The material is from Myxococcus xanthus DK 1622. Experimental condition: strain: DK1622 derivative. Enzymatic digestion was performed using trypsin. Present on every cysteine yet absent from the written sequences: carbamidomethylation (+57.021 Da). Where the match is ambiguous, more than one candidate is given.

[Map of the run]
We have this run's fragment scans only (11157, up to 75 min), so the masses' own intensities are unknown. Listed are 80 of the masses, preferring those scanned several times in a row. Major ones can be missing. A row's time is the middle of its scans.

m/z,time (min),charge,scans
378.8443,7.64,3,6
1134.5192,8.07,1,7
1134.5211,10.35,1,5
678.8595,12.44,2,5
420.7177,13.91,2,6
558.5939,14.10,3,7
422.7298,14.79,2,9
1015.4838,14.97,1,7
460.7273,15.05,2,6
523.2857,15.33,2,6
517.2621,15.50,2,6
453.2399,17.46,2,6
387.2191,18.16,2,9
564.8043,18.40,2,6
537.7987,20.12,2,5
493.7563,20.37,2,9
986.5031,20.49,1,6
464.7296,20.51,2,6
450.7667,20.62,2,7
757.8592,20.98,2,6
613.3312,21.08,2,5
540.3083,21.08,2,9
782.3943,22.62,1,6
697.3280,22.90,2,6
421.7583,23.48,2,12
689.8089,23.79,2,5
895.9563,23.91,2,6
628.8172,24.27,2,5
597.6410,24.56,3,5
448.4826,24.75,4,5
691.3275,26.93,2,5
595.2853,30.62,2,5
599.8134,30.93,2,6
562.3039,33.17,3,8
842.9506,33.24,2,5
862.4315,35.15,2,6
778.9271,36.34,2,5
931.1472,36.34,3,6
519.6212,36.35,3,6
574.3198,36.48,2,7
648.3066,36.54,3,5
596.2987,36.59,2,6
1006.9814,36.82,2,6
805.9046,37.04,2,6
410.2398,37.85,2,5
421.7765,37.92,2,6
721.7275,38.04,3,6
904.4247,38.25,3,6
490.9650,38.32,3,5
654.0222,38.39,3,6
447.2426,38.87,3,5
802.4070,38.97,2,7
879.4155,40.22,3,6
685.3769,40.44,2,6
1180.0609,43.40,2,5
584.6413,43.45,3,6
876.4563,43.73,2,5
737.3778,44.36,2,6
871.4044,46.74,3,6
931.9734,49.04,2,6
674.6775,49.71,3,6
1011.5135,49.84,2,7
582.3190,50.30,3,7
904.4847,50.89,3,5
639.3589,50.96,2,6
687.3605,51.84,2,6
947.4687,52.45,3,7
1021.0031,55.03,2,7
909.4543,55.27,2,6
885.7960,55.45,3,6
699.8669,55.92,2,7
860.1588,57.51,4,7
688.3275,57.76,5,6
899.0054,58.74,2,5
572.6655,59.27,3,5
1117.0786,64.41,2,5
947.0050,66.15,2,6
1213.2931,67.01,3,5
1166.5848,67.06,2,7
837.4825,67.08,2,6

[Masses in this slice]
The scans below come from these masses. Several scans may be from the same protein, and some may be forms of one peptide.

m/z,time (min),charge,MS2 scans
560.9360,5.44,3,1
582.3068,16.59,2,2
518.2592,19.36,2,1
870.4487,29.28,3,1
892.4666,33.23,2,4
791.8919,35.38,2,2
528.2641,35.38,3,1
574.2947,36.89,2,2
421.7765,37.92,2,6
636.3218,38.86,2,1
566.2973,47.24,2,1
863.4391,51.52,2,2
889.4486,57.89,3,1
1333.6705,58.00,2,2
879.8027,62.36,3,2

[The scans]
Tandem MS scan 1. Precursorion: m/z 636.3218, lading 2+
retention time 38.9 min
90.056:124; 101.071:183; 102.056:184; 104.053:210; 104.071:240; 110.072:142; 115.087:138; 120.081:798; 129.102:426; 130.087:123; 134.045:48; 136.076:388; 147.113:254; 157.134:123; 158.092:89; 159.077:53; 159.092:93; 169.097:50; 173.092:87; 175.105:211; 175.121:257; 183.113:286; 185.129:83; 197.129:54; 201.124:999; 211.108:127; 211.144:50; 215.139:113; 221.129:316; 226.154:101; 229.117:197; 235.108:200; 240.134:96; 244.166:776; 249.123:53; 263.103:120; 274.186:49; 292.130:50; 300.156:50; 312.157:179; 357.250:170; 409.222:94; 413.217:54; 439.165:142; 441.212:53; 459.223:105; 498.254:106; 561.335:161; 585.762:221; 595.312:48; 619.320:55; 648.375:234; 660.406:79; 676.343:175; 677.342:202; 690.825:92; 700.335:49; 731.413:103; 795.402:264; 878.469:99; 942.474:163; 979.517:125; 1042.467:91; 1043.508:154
Matched peaks:
mz,ion
101.07,Q immonium
102.06,a1+
104.05,M immonium
120.08,F immonium
129.10,y1-H2O+
130.09,y1-NH3+
136.08,Y immonium
147.11,y1+
201.12,a2+
211.11,b2-H2O+
211.14,int LP
221.13,int TF-CO
226.15,y2-H2O+
229.12,b2+
244.17,y2+
249.12,int TF
292.13,int YQ
312.16,b3-H2O+
357.25,y3+
439.17,int M[Oxidation]YQ
459.22,b4-H2O+
648.38,y5+
731.41,y6-CH4SO+
795.40,y6+
942.47,y7+
1043.51,y8+
Best hit: EVTFM[Oxidation]YQLPK, probability 99%

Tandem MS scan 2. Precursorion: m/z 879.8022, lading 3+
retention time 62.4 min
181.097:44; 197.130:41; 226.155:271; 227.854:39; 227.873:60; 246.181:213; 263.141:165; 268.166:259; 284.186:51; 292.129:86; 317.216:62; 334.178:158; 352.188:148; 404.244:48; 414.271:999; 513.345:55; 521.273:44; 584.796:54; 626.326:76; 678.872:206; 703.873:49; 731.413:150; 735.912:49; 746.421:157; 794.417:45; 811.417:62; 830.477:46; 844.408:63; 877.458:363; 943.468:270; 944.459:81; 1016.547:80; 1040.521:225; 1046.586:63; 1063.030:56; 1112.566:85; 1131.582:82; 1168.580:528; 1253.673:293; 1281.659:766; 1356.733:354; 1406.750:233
Matched peaks:
mz,ion
197.13,int VP
226.16,int PK
246.18,y2+
268.17,int VPA
292.13,int YQ
317.22,y3+
414.27,y4+
513.35,y5+
584.80,b9++
626.33,int PKDWV
678.87,y12++
731.41,y7+
746.42,b6+
811.42,b13++
830.48,y8+
877.46,b7+
1016.55,y9+
1040.52,b8+
1063.03,b17++
1112.57,b18++
1131.58,y10+
1168.58,b9+
1253.67,a10+
1281.66,b10+
1356.73,y12+
Best hit: LREVTFMYQLPKDWVSMVPAVK, probability 99%

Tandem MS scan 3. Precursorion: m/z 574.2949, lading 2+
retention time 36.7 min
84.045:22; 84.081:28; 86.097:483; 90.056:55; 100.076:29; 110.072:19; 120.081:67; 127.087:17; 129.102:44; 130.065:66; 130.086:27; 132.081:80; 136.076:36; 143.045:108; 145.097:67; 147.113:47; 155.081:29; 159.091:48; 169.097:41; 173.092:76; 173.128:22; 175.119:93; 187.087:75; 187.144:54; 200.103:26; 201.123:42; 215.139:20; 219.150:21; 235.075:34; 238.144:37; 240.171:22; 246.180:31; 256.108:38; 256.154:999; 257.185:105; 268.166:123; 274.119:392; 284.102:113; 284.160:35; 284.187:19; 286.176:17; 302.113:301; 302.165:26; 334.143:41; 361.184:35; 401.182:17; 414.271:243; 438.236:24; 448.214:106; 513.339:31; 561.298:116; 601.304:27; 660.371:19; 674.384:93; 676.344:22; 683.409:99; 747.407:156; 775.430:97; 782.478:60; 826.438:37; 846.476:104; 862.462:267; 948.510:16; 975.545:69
Relative to scan 2, the neutral mass is about 1489.81 Da lighter. Recurring here: scan 2's y2+, y4+ and y5+.
Matched peaks:
mz,ion
84.08,K-NH3 immonium
129.10,y1-H2O+
130.09,y1-NH3+
147.11,y1+
159.09,W immonium
246.18,y2+
268.17,int VPA
274.12,a2+
284.10,b2-H2O+
302.11,b2+
334.14,int VSM[Oxidation]
401.18,b3+
414.27,y4+
513.34,y5+
660.37,y6+
683.41,y7-CH4SO+
747.41,y7+
782.48,y8-CH4SO+
846.48,y8+
Best hit: DWVSM[Oxidation]VPAVK, probability 99%
Likely interfering peptide: ATISTLLSGER [z=2] - b2+ 173.09, y1+ 175.12, b3+ 286.18, y3+ 361.18, y4+ 448.21, y5+ 561.30, y6+ 674.38, y7+ 775.43, y8+ 862.46, y9+ 975.55

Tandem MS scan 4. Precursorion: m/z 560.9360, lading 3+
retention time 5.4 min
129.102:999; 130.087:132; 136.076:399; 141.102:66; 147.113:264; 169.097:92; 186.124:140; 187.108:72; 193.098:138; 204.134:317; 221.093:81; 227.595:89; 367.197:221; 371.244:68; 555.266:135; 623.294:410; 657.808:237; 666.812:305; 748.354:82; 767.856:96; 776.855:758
Matched peaks:
mz,ion
129.10,y1-H2O+
130.09,y1-NH3+
136.08,Y immonium
147.11,y1+
555.27,b9++
767.86,b12++
Best hit: NLREAFAFCDFYK, probability 40%; QRDAVYAEWEQASK, probability 20%
More than one sequence is compatible with the scan.

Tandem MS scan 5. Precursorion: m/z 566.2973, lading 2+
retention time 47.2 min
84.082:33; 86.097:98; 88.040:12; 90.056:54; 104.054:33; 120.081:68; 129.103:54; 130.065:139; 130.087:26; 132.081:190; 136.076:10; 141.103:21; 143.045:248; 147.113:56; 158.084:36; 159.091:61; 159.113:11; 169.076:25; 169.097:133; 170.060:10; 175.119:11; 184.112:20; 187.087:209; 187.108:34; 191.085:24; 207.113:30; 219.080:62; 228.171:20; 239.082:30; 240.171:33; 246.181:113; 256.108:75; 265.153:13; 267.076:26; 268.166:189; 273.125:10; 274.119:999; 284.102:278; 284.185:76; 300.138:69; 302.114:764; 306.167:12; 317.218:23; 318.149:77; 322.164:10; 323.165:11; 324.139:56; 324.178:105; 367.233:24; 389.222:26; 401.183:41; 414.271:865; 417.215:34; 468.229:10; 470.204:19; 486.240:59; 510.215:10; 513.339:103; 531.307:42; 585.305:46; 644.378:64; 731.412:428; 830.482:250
Compared with scan 3, this peptide measures about 16.00 Da lighter. Recurring here: that scan's b2+, b3+, y1+, y2+, y4+ and y5+. Shifted by that mass: that scan's y6+ to 644.38, y7+ to 731.41, y8+ to 830.48.
Matched peaks:
mz,ion
84.08,K-NH3 immonium
88.04,a1+
104.05,M immonium
129.10,y1-H2O+
130.09,y1-NH3+
141.10,int PA-CO
147.11,y1+
159.09,W immonium
159.11,int VS-CO
169.10,int PA
187.11,int VS
191.09,int SM-CO
219.08,int SM
228.17,y2-H2O+
246.18,y2+
268.17,int VPA
274.12,a2+
284.10,b2-H2O+
300.14,int VSM-H2O
302.11,b2+
317.22,y3+
318.15,int VSM
367.23,int VPAV
401.18,b3+
414.27,y4+
417.22,int VSMV
470.20,b4-H2O+
513.34,y5+
644.38,y6+
731.41,y7+
830.48,y8+
Best hit: DWVSMVPAVK, probability 99%

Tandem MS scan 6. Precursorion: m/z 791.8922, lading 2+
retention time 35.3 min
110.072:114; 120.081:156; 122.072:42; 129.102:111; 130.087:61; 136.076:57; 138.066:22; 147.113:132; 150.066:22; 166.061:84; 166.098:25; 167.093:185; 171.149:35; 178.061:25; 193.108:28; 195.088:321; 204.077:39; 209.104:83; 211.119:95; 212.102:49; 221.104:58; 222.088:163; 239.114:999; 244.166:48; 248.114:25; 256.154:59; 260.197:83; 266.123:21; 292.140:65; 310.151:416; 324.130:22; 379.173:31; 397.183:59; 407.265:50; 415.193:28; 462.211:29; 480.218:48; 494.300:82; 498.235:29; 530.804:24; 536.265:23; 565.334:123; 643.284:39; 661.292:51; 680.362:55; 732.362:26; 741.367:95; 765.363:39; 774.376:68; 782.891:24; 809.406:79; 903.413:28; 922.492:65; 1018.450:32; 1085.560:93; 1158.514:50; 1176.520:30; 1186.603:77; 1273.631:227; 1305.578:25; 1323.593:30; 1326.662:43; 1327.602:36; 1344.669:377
Matched peaks:
mz,ion
110.07,H immonium
120.08,F immonium
129.10,y1-H2O+
130.09,y1-NH3+
136.08,Y immonium
147.11,y1+
209.10,int HA
211.12,a2+
221.10,b2-H2O+
239.11,b2+
260.20,y2+
292.14,b3-H2O+
310.15,b3+
379.17,b4-H2O+
397.18,b4+
407.27,y3+
480.22,b5-H2O+
494.30,y4+
498.24,b5+
565.33,y5+
643.28,b6-H2O+
661.29,b6+
680.36,y6+
732.36,y13-H2O++
741.37,y13++
774.38,b7+
782.89,precursor-H2O++
809.41,y7+
903.41,b8+
922.49,y8+
1018.45,b9+
1085.56,y9+
1158.51,b11-H2O+
1176.52,b11+
1186.60,y10+
1273.63,y11+
1305.58,b12-H2O+
1323.59,b12+
1326.66,y12-H2O+
1344.67,y12+
Best hit: THASTYIEDASFLK, probability 99%

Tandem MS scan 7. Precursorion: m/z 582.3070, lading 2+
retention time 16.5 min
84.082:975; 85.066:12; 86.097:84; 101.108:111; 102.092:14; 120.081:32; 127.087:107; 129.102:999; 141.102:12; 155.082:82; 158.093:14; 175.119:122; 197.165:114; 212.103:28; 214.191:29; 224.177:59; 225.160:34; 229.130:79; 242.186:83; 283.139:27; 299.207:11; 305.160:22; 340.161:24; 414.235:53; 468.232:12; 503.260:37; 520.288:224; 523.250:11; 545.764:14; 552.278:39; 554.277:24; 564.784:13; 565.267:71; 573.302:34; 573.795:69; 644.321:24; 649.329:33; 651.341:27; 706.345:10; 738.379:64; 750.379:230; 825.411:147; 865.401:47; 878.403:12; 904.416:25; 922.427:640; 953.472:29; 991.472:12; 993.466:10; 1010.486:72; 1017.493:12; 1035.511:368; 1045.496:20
Matched peaks:
mz,ion
84.08,K-NH3 immonium
86.10,L/I immonium
101.11,a1+
120.08,F immonium
158.09,y1-NH3+
175.12,y1+
214.19,a2+
224.18,b2-H2O+
225.16,b2-NH3+
242.19,b2+
299.21,b3+
305.16,y2-NH3+
414.24,b4+
503.26,y4-NH3+
520.29,y4+
573.30,precursor-H2O++
573.80,precursor-NH3++
644.32,b6+
649.33,y5+
750.38,y6+
865.40,y7+
904.42,y8-H2O+
922.43,y8+
1017.49,y9-H2O+
1035.51,y9+
Best hit: KLGDTEPTFR, probability 50%; KIGDTEPTFR, probability 50%
Mass alone cannot separate the I and L versions.
Likely interfering peptide: GPGQSSVEFTR [z=2] - b2+ 155.08, b3+ 212.10, b4+ 340.16, y4+ 552.28, y6+ 738.38, y7+ 825.41, y8+ 953.47, y9+ 1010.49

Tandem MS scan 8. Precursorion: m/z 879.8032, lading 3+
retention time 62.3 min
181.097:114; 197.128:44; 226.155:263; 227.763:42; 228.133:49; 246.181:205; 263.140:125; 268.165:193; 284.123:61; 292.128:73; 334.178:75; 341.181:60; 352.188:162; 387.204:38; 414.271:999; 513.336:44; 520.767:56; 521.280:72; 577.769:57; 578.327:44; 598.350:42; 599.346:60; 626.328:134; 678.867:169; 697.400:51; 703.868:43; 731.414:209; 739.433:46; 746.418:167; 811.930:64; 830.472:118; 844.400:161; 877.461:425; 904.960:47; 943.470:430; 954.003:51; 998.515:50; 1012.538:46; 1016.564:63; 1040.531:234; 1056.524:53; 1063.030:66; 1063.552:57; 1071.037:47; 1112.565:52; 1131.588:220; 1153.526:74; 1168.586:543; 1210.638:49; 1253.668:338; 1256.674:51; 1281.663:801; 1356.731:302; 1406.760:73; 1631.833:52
The same precursor as scan 2 and at about the same time. The peaks in common include that scan's y4+, y5+, y7+, y8+, y9+, y10+, y12+ and y12++.
Matched peaks:
mz,ion
197.13,int VP
226.16,int PK
246.18,y2+
268.17,int VPA
292.13,int YQ
341.18,int PKD
414.27,y4+
513.34,y5+
520.77,b8++
599.35,b5+
626.33,int PKDWV
678.87,y12++
731.41,y7+
746.42,b6+
830.47,y8+
877.46,b7+
954.00,b15++
1016.56,y9+
1040.53,b8+
1063.03,b17++
1112.57,b18++
1131.59,y10+
1168.59,b9+
1253.67,y21-H2O++
1281.66,b10+
1356.73,y12+
Best hit: LREVTFMYQLPKDWVSMVPAVK, probability 99%

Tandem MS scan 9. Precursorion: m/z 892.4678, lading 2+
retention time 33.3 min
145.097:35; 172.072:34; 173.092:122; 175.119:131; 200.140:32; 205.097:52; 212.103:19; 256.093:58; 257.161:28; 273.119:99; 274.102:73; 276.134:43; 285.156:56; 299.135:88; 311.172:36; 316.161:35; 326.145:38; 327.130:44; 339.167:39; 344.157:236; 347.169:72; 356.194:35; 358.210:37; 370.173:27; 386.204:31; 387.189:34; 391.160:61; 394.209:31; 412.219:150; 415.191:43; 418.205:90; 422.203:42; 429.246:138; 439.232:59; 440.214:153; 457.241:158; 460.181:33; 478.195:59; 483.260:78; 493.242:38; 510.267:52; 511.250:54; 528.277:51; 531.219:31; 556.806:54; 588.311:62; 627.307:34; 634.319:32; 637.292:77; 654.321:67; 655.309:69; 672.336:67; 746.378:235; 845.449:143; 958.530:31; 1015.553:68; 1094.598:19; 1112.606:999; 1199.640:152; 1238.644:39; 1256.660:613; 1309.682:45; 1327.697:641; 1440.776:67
Matched peaks:
mz,ion
145.10,a2+
172.07,int GN
173.09,b2+
175.12,y1+
212.10,b3-H2O+
273.12,y2-NH3+
285.16,int GNI
299.14,int GSPG
316.16,a4+
326.15,b4-H2O+
327.13,b4-NH3+
344.16,b4+
347.17,y3+
356.19,int GNIA
386.20,int TGNI
418.21,y4+
429.25,a5+
439.23,b5-H2O+
440.21,b5-NH3+
457.24,b5+
510.27,b6-H2O+
511.25,b6-NH3+
528.28,b6+
556.81,y12++
588.31,y6+
654.32,b8-H2O+
655.31,b8-NH3+
672.34,b8+
746.38,y8+
845.45,y9+
958.53,y10+
1015.55,y11+
1094.60,y12-H2O+
1112.61,y12+
1199.64,y13+
1238.64,y14-H2O+
1256.66,y14+
1309.68,y15-H2O+
1327.70,y15+
1440.78,y16+
Best hit: ATGNIAGSPGLVGTGIAGDR, probability 99%

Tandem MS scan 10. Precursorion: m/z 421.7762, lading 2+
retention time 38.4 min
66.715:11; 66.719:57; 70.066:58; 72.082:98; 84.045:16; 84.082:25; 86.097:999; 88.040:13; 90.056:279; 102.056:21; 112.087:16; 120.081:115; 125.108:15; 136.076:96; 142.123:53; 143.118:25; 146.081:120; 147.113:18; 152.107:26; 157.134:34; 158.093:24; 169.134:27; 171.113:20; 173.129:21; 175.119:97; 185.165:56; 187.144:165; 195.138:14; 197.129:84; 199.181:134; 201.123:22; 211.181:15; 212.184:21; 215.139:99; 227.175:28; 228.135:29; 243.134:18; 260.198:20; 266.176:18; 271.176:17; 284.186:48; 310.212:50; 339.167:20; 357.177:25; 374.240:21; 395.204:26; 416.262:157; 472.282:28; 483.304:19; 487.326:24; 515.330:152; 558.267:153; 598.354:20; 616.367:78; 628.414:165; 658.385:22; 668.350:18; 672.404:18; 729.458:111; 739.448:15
Matched peaks:
mz,ion
72.08,V immonium
86.10,L/I immonium
112.09,R-NH3 immonium
158.09,y1-NH3+
175.12,y1+
187.14,a2+
197.13,b2-H2O+
215.14,b2+
228.14,int VGA
271.18,y2-NH3+
310.21,b3-H2O+
416.26,y4+
515.33,y5+
628.41,y6+
729.46,y7+
Best hit: LTLVGALR, probability 99%

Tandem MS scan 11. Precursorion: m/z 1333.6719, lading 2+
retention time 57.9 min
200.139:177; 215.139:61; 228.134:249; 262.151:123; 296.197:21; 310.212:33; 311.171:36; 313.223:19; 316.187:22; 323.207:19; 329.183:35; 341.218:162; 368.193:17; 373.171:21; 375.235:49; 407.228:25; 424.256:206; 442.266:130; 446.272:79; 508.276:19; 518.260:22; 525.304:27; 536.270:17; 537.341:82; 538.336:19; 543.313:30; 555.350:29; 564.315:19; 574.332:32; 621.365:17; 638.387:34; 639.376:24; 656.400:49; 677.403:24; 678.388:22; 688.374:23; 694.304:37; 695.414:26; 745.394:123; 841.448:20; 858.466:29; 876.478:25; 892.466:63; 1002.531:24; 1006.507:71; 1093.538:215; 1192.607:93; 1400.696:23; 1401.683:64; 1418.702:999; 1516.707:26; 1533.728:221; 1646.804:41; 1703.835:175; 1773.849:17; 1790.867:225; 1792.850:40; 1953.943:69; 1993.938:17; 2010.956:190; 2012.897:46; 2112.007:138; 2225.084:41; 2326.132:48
Matched peaks:
mz,ion
200.14,a2+
215.14,int IT
228.13,b2+
262.15,y2+
313.22,a3+
316.19,int TLT
323.21,b3-H2O+
341.22,b3+
373.17,int SGLD
375.24,y3+
424.26,b4-H2O+
442.27,b4+
446.27,y4+
537.34,b5-H2O+
555.35,b5+
574.33,y5+
638.39,b6-H2O+
639.38,b6-NH3+
656.40,b6+
688.37,y6+
695.41,b7-H2O+
745.39,y7+
858.47,b8-H2O+
876.48,b8+
892.47,y8+
1002.53,b10-H2O+
1006.51,y9+
1093.54,y10+
1192.61,y11+
1400.70,y13-H2O+
1401.68,y13-NH3+
1418.70,y13+
1516.71,y14-NH3+
1533.73,y14+
1646.80,y15+
1703.84,y16+
1773.85,y17-NH3+
1790.87,y17+
1953.94,y18+
1993.94,y19-NH3+
2010.96,y19+
2112.01,y20+
2225.08,y21+
2326.13,y22+
Best hit: NLITLTGYSGLDPEVSNFGNQAISR, probability 99%

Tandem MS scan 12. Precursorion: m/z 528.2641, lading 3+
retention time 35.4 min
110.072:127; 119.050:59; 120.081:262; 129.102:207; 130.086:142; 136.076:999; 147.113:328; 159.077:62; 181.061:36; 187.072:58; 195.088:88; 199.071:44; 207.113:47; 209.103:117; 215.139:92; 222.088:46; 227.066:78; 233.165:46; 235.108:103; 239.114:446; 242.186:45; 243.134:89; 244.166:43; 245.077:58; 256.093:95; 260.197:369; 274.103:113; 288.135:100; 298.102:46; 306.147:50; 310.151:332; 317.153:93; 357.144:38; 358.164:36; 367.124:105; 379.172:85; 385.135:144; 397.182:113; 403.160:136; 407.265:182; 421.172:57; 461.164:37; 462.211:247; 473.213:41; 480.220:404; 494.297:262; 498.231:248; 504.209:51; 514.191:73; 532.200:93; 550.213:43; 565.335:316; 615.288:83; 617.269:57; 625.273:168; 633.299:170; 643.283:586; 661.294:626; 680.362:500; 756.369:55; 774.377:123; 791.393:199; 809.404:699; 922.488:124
Same neutral mass as scan 6, in a different charge state and at about the same time. Shared peaks include scan 6's y1+, y2+, y3+, y4+, y5+, y6+, y7+ and y8+.
Matched peaks:
mz,ion
110.07,H immonium
120.08,F immonium
129.10,y1-H2O+
130.09,y1-NH3+
136.08,Y immonium
147.11,y1+
159.08,int AS
187.07,int DA
207.11,int SF-CO
209.10,int HA
215.14,int IE-CO
227.07,int ED-H2O
235.11,int SF
239.11,b2+
242.19,y2-H2O+
243.13,int IE
245.08,int ED
256.09,int DAS-H2O
260.20,y2+
274.10,int DAS
288.14,int ASF-H2O
306.15,int ASF
310.15,b3+
358.16,int IED
379.17,b4-H2O+
397.18,b4+
407.27,y3+
421.17,int DASF
480.22,b5-H2O+
494.30,y4+
498.23,b5+
565.34,y5+
633.30,a6+
643.28,b6-H2O+
661.29,b6+
680.36,y6+
756.37,b7-H2O+
774.38,b7+
791.39,y7-H2O+
809.40,y7+
922.49,y8+
Best hit: THASTYIEDASFLK, probability 99%

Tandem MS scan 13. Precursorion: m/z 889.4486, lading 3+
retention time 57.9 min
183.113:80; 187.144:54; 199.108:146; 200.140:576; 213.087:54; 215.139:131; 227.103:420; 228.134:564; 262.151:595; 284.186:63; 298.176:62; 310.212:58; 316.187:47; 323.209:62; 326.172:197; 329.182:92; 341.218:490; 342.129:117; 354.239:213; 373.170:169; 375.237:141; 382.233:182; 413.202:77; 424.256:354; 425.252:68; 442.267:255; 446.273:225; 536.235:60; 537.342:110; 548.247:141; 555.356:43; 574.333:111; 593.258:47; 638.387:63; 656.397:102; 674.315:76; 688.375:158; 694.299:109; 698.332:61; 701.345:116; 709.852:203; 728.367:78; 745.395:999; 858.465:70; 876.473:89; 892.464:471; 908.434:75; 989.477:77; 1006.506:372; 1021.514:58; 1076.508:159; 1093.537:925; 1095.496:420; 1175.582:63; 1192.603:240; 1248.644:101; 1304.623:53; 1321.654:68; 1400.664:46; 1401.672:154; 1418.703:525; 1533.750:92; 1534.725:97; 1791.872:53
The same neutral mass as scan 11, at another charge and at about the same time. Recurring here: scan 11's y5+, y6+, y7+, y8+, y9+, y10+, y11+ and y13+.
Matched peaks:
mz,ion
187.14,int IT-CO
199.11,int PE-CO
200.14,a2+
213.09,int DP
215.14,int IT
227.10,int PE
228.13,b2+
262.15,y2+
298.18,int TLT-H2O
316.19,int TLT
323.21,b3-H2O+
326.17,int LDP
341.22,b3+
342.13,int DPE
373.17,int SGLD
375.24,y3+
413.20,int PEVS
424.26,b4-H2O+
442.27,b4+
446.27,y4+
537.34,b5-H2O+
555.36,b5+
574.33,y5+
638.39,b6-H2O+
656.40,b6+
674.32,int PEVSNF
688.38,y6+
701.35,y13-NH3++
709.85,y13++
728.37,y7-NH3+
745.40,y7+
858.47,b8-H2O+
876.47,b8+
892.46,y8+
989.48,y9-NH3+
1006.51,y9+
1076.51,y10-NH3+
1093.54,y10+
1175.58,y11-NH3+
1192.60,y11+
1248.64,b12+
1304.62,y12-NH3+
1321.65,y12+
1401.67,y13-NH3+
1418.70,y13+
Best hit: NLITLTGYSGLDPEVSNFGNQAISR, probability 99%

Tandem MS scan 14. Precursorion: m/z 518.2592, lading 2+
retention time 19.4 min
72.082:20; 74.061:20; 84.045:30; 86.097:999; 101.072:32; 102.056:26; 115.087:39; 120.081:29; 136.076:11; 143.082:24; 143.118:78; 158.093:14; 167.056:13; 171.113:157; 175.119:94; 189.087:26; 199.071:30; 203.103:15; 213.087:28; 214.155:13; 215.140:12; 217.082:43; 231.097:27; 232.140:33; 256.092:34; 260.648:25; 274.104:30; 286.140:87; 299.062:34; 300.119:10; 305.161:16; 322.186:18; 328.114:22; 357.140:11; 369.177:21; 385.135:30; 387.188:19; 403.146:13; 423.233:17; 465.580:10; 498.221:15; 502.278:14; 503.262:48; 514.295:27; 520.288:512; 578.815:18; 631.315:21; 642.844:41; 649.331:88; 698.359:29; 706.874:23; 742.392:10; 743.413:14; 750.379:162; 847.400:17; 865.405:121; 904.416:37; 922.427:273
Matched peaks:
mz,ion
74.06,T immonium
84.05,E-H2O immonium
86.10,L/I immonium
102.06,E immonium
120.08,F immonium
143.12,a2+
158.09,y1-NH3+
171.11,b2+
175.12,y1+
189.09,int DT-CO
199.07,int DT-H2O
203.10,int TE-CO
213.09,int TE-H2O
217.08,int DT
231.10,int TE
256.09,int GDT-H2O
260.65,y4++
274.10,int GDT
286.14,b3+
305.16,y2-NH3+
322.19,y2+
369.18,b4-H2O+
387.19,b4+
403.15,int GDTE
423.23,y3+
498.22,b5-H2O+
502.28,y4-H2O+
503.26,y4-NH3+
520.29,y4+
631.32,y5-H2O+
649.33,y5+
750.38,y6+
847.40,y7-H2O+
865.41,y7+
904.42,y8-H2O+
922.43,y8+
Best hit: LGDTEPTFR, probability 50%; IGDTEPTFR, probability 50%
Mass alone cannot separate the I and L versions.

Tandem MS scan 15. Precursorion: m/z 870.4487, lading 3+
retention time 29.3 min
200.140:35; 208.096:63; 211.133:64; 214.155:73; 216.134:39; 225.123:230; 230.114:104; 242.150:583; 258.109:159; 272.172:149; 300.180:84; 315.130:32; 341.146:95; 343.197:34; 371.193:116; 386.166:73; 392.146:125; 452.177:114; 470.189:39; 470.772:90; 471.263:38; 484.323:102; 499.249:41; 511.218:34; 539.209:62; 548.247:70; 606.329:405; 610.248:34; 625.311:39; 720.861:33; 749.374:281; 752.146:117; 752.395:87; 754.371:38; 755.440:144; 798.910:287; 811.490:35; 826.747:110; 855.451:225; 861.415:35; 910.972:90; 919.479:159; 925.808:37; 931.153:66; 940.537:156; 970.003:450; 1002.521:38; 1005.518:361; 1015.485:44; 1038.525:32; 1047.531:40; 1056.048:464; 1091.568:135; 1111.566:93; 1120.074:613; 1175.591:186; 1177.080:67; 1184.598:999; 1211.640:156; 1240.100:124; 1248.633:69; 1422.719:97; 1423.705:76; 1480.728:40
Matched peaks:
mz,ion
214.16,a2+
225.12,b2-NH3+
230.11,int TQ
242.15,b2+
258.11,int QE
315.13,int QEG
343.20,a3+
371.19,b3+
386.17,int QEGA
470.77,y8++
484.32,y4+
499.25,b5+
606.33,y11++
720.86,y13++
749.37,y14++
754.37,b8-H2O+
798.91,y15++
811.49,y7+
855.45,y16++
910.97,y17-NH3++
919.48,y17++
940.54,y8+
970.00,y18++
1005.52,y19++
1038.53,y9-NH3+
1047.53,y20-NH3++
1056.05,y20++
1091.57,y21++
1111.57,y22-NH3++
1120.07,y22++
1175.59,y23-H2O++
1184.60,y23++
1211.64,y11+
1240.10,y24-NH3++
1248.63,y24++
1422.72,y13-H2O+
1423.71,y13-NH3+
1480.73,y14-NH3+
Best hit: IQEGATATQIVGNDGVDENGRPIVR, probability 99%

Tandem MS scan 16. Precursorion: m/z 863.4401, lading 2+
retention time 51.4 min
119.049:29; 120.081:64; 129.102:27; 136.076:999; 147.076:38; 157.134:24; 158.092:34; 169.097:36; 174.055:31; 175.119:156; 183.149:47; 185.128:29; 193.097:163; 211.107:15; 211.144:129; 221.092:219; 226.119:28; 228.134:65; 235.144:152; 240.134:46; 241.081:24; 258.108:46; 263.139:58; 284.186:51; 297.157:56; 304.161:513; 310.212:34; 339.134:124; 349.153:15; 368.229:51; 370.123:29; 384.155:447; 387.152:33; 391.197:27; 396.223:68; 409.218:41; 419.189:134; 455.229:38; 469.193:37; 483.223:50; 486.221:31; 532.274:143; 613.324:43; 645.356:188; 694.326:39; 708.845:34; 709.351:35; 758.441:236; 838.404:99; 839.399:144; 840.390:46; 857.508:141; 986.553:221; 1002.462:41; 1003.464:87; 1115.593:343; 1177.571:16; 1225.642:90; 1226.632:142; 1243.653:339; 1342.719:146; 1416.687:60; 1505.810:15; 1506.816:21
Matched peaks:
mz,ion
136.08,Y immonium
158.09,y1-NH3+
175.12,y1+
193.10,a2+
221.09,b2+
228.13,int VQ
235.14,int YV-CO
258.11,int QE
263.14,int YV
304.16,y2+
384.16,b3+
387.15,int QEE
391.20,int YVQ
419.19,y3+
455.23,a4+
483.22,b4+
486.22,int VQEE
532.27,y4+
613.32,y10-H2O++
645.36,y5+
758.44,y6+
857.51,y7+
986.55,y8+
1115.59,y9+
1177.57,b10-NH3+
1225.64,y10-H2O+
1226.63,y10-NH3+
1243.65,y10+
1342.72,y11+
Best hit: GYYVQEEVLLLDER, probability 99%

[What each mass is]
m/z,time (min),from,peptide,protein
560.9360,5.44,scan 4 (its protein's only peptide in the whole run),NLREAFAFCDFYK (only a guess),"Transcriptional regulator (A0AAE6KRT0), if the peptide is right (rests on one peptide)"
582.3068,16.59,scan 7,KLGDTEPTFR (I or L uncertain),TonB-dependent receptor (Q1D365)
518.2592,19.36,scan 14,LGDTEPTFR (I or L uncertain),TonB-dependent receptor (Q1D365)
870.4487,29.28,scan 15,IQEGATATQIVGNDGVDENGRPIVR,TonB-dependent receptor (Q1D365)
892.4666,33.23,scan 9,ATGNIAGSPGLVGTGIAGDR,TonB-dependent receptor (Q1D365)
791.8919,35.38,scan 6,THASTYIEDASFLK,TonB-dependent receptor (Q1D365)
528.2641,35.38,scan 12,THASTYIEDASFLK,TonB-dependent receptor (Q1D365)
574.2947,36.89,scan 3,DWVSM[Oxidation]VPAVK,TonB-dependent receptor (Q1D365)
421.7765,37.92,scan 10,LTLVGALR,TonB-dependent receptor (Q1D365)
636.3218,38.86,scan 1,EVTFM[Oxidation]YQLPK,TonB-dependent receptor (Q1D365)
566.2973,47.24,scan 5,DWVSMVPAVK,TonB-dependent receptor (Q1D365)
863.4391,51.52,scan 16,GYYVQEEVLLLDER,TonB-dependent receptor (Q1D365)
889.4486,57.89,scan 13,NLITLTGYSGLDPEVSNFGNQAISR,TonB-dependent receptor (Q1D365)
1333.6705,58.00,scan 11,NLITLTGYSGLDPEVSNFGNQAISR,TonB-dependent receptor (Q1D365)
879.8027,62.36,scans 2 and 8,LREVTFMYQLPKDWVSMVPAVK,TonB-dependent receptor (Q1D365)

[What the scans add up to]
- Scans 1, 2, 3, 5, 6, 7, 8, 9, 10, 11, 12, 13, 14, 15 and 16: 11 peptides of TonB-dependent receptor (MXAN_4746, Q1D365). These scans cover residues 563-584, 643-662, 776-810, 866-901 and 911-935 of its 956 residues.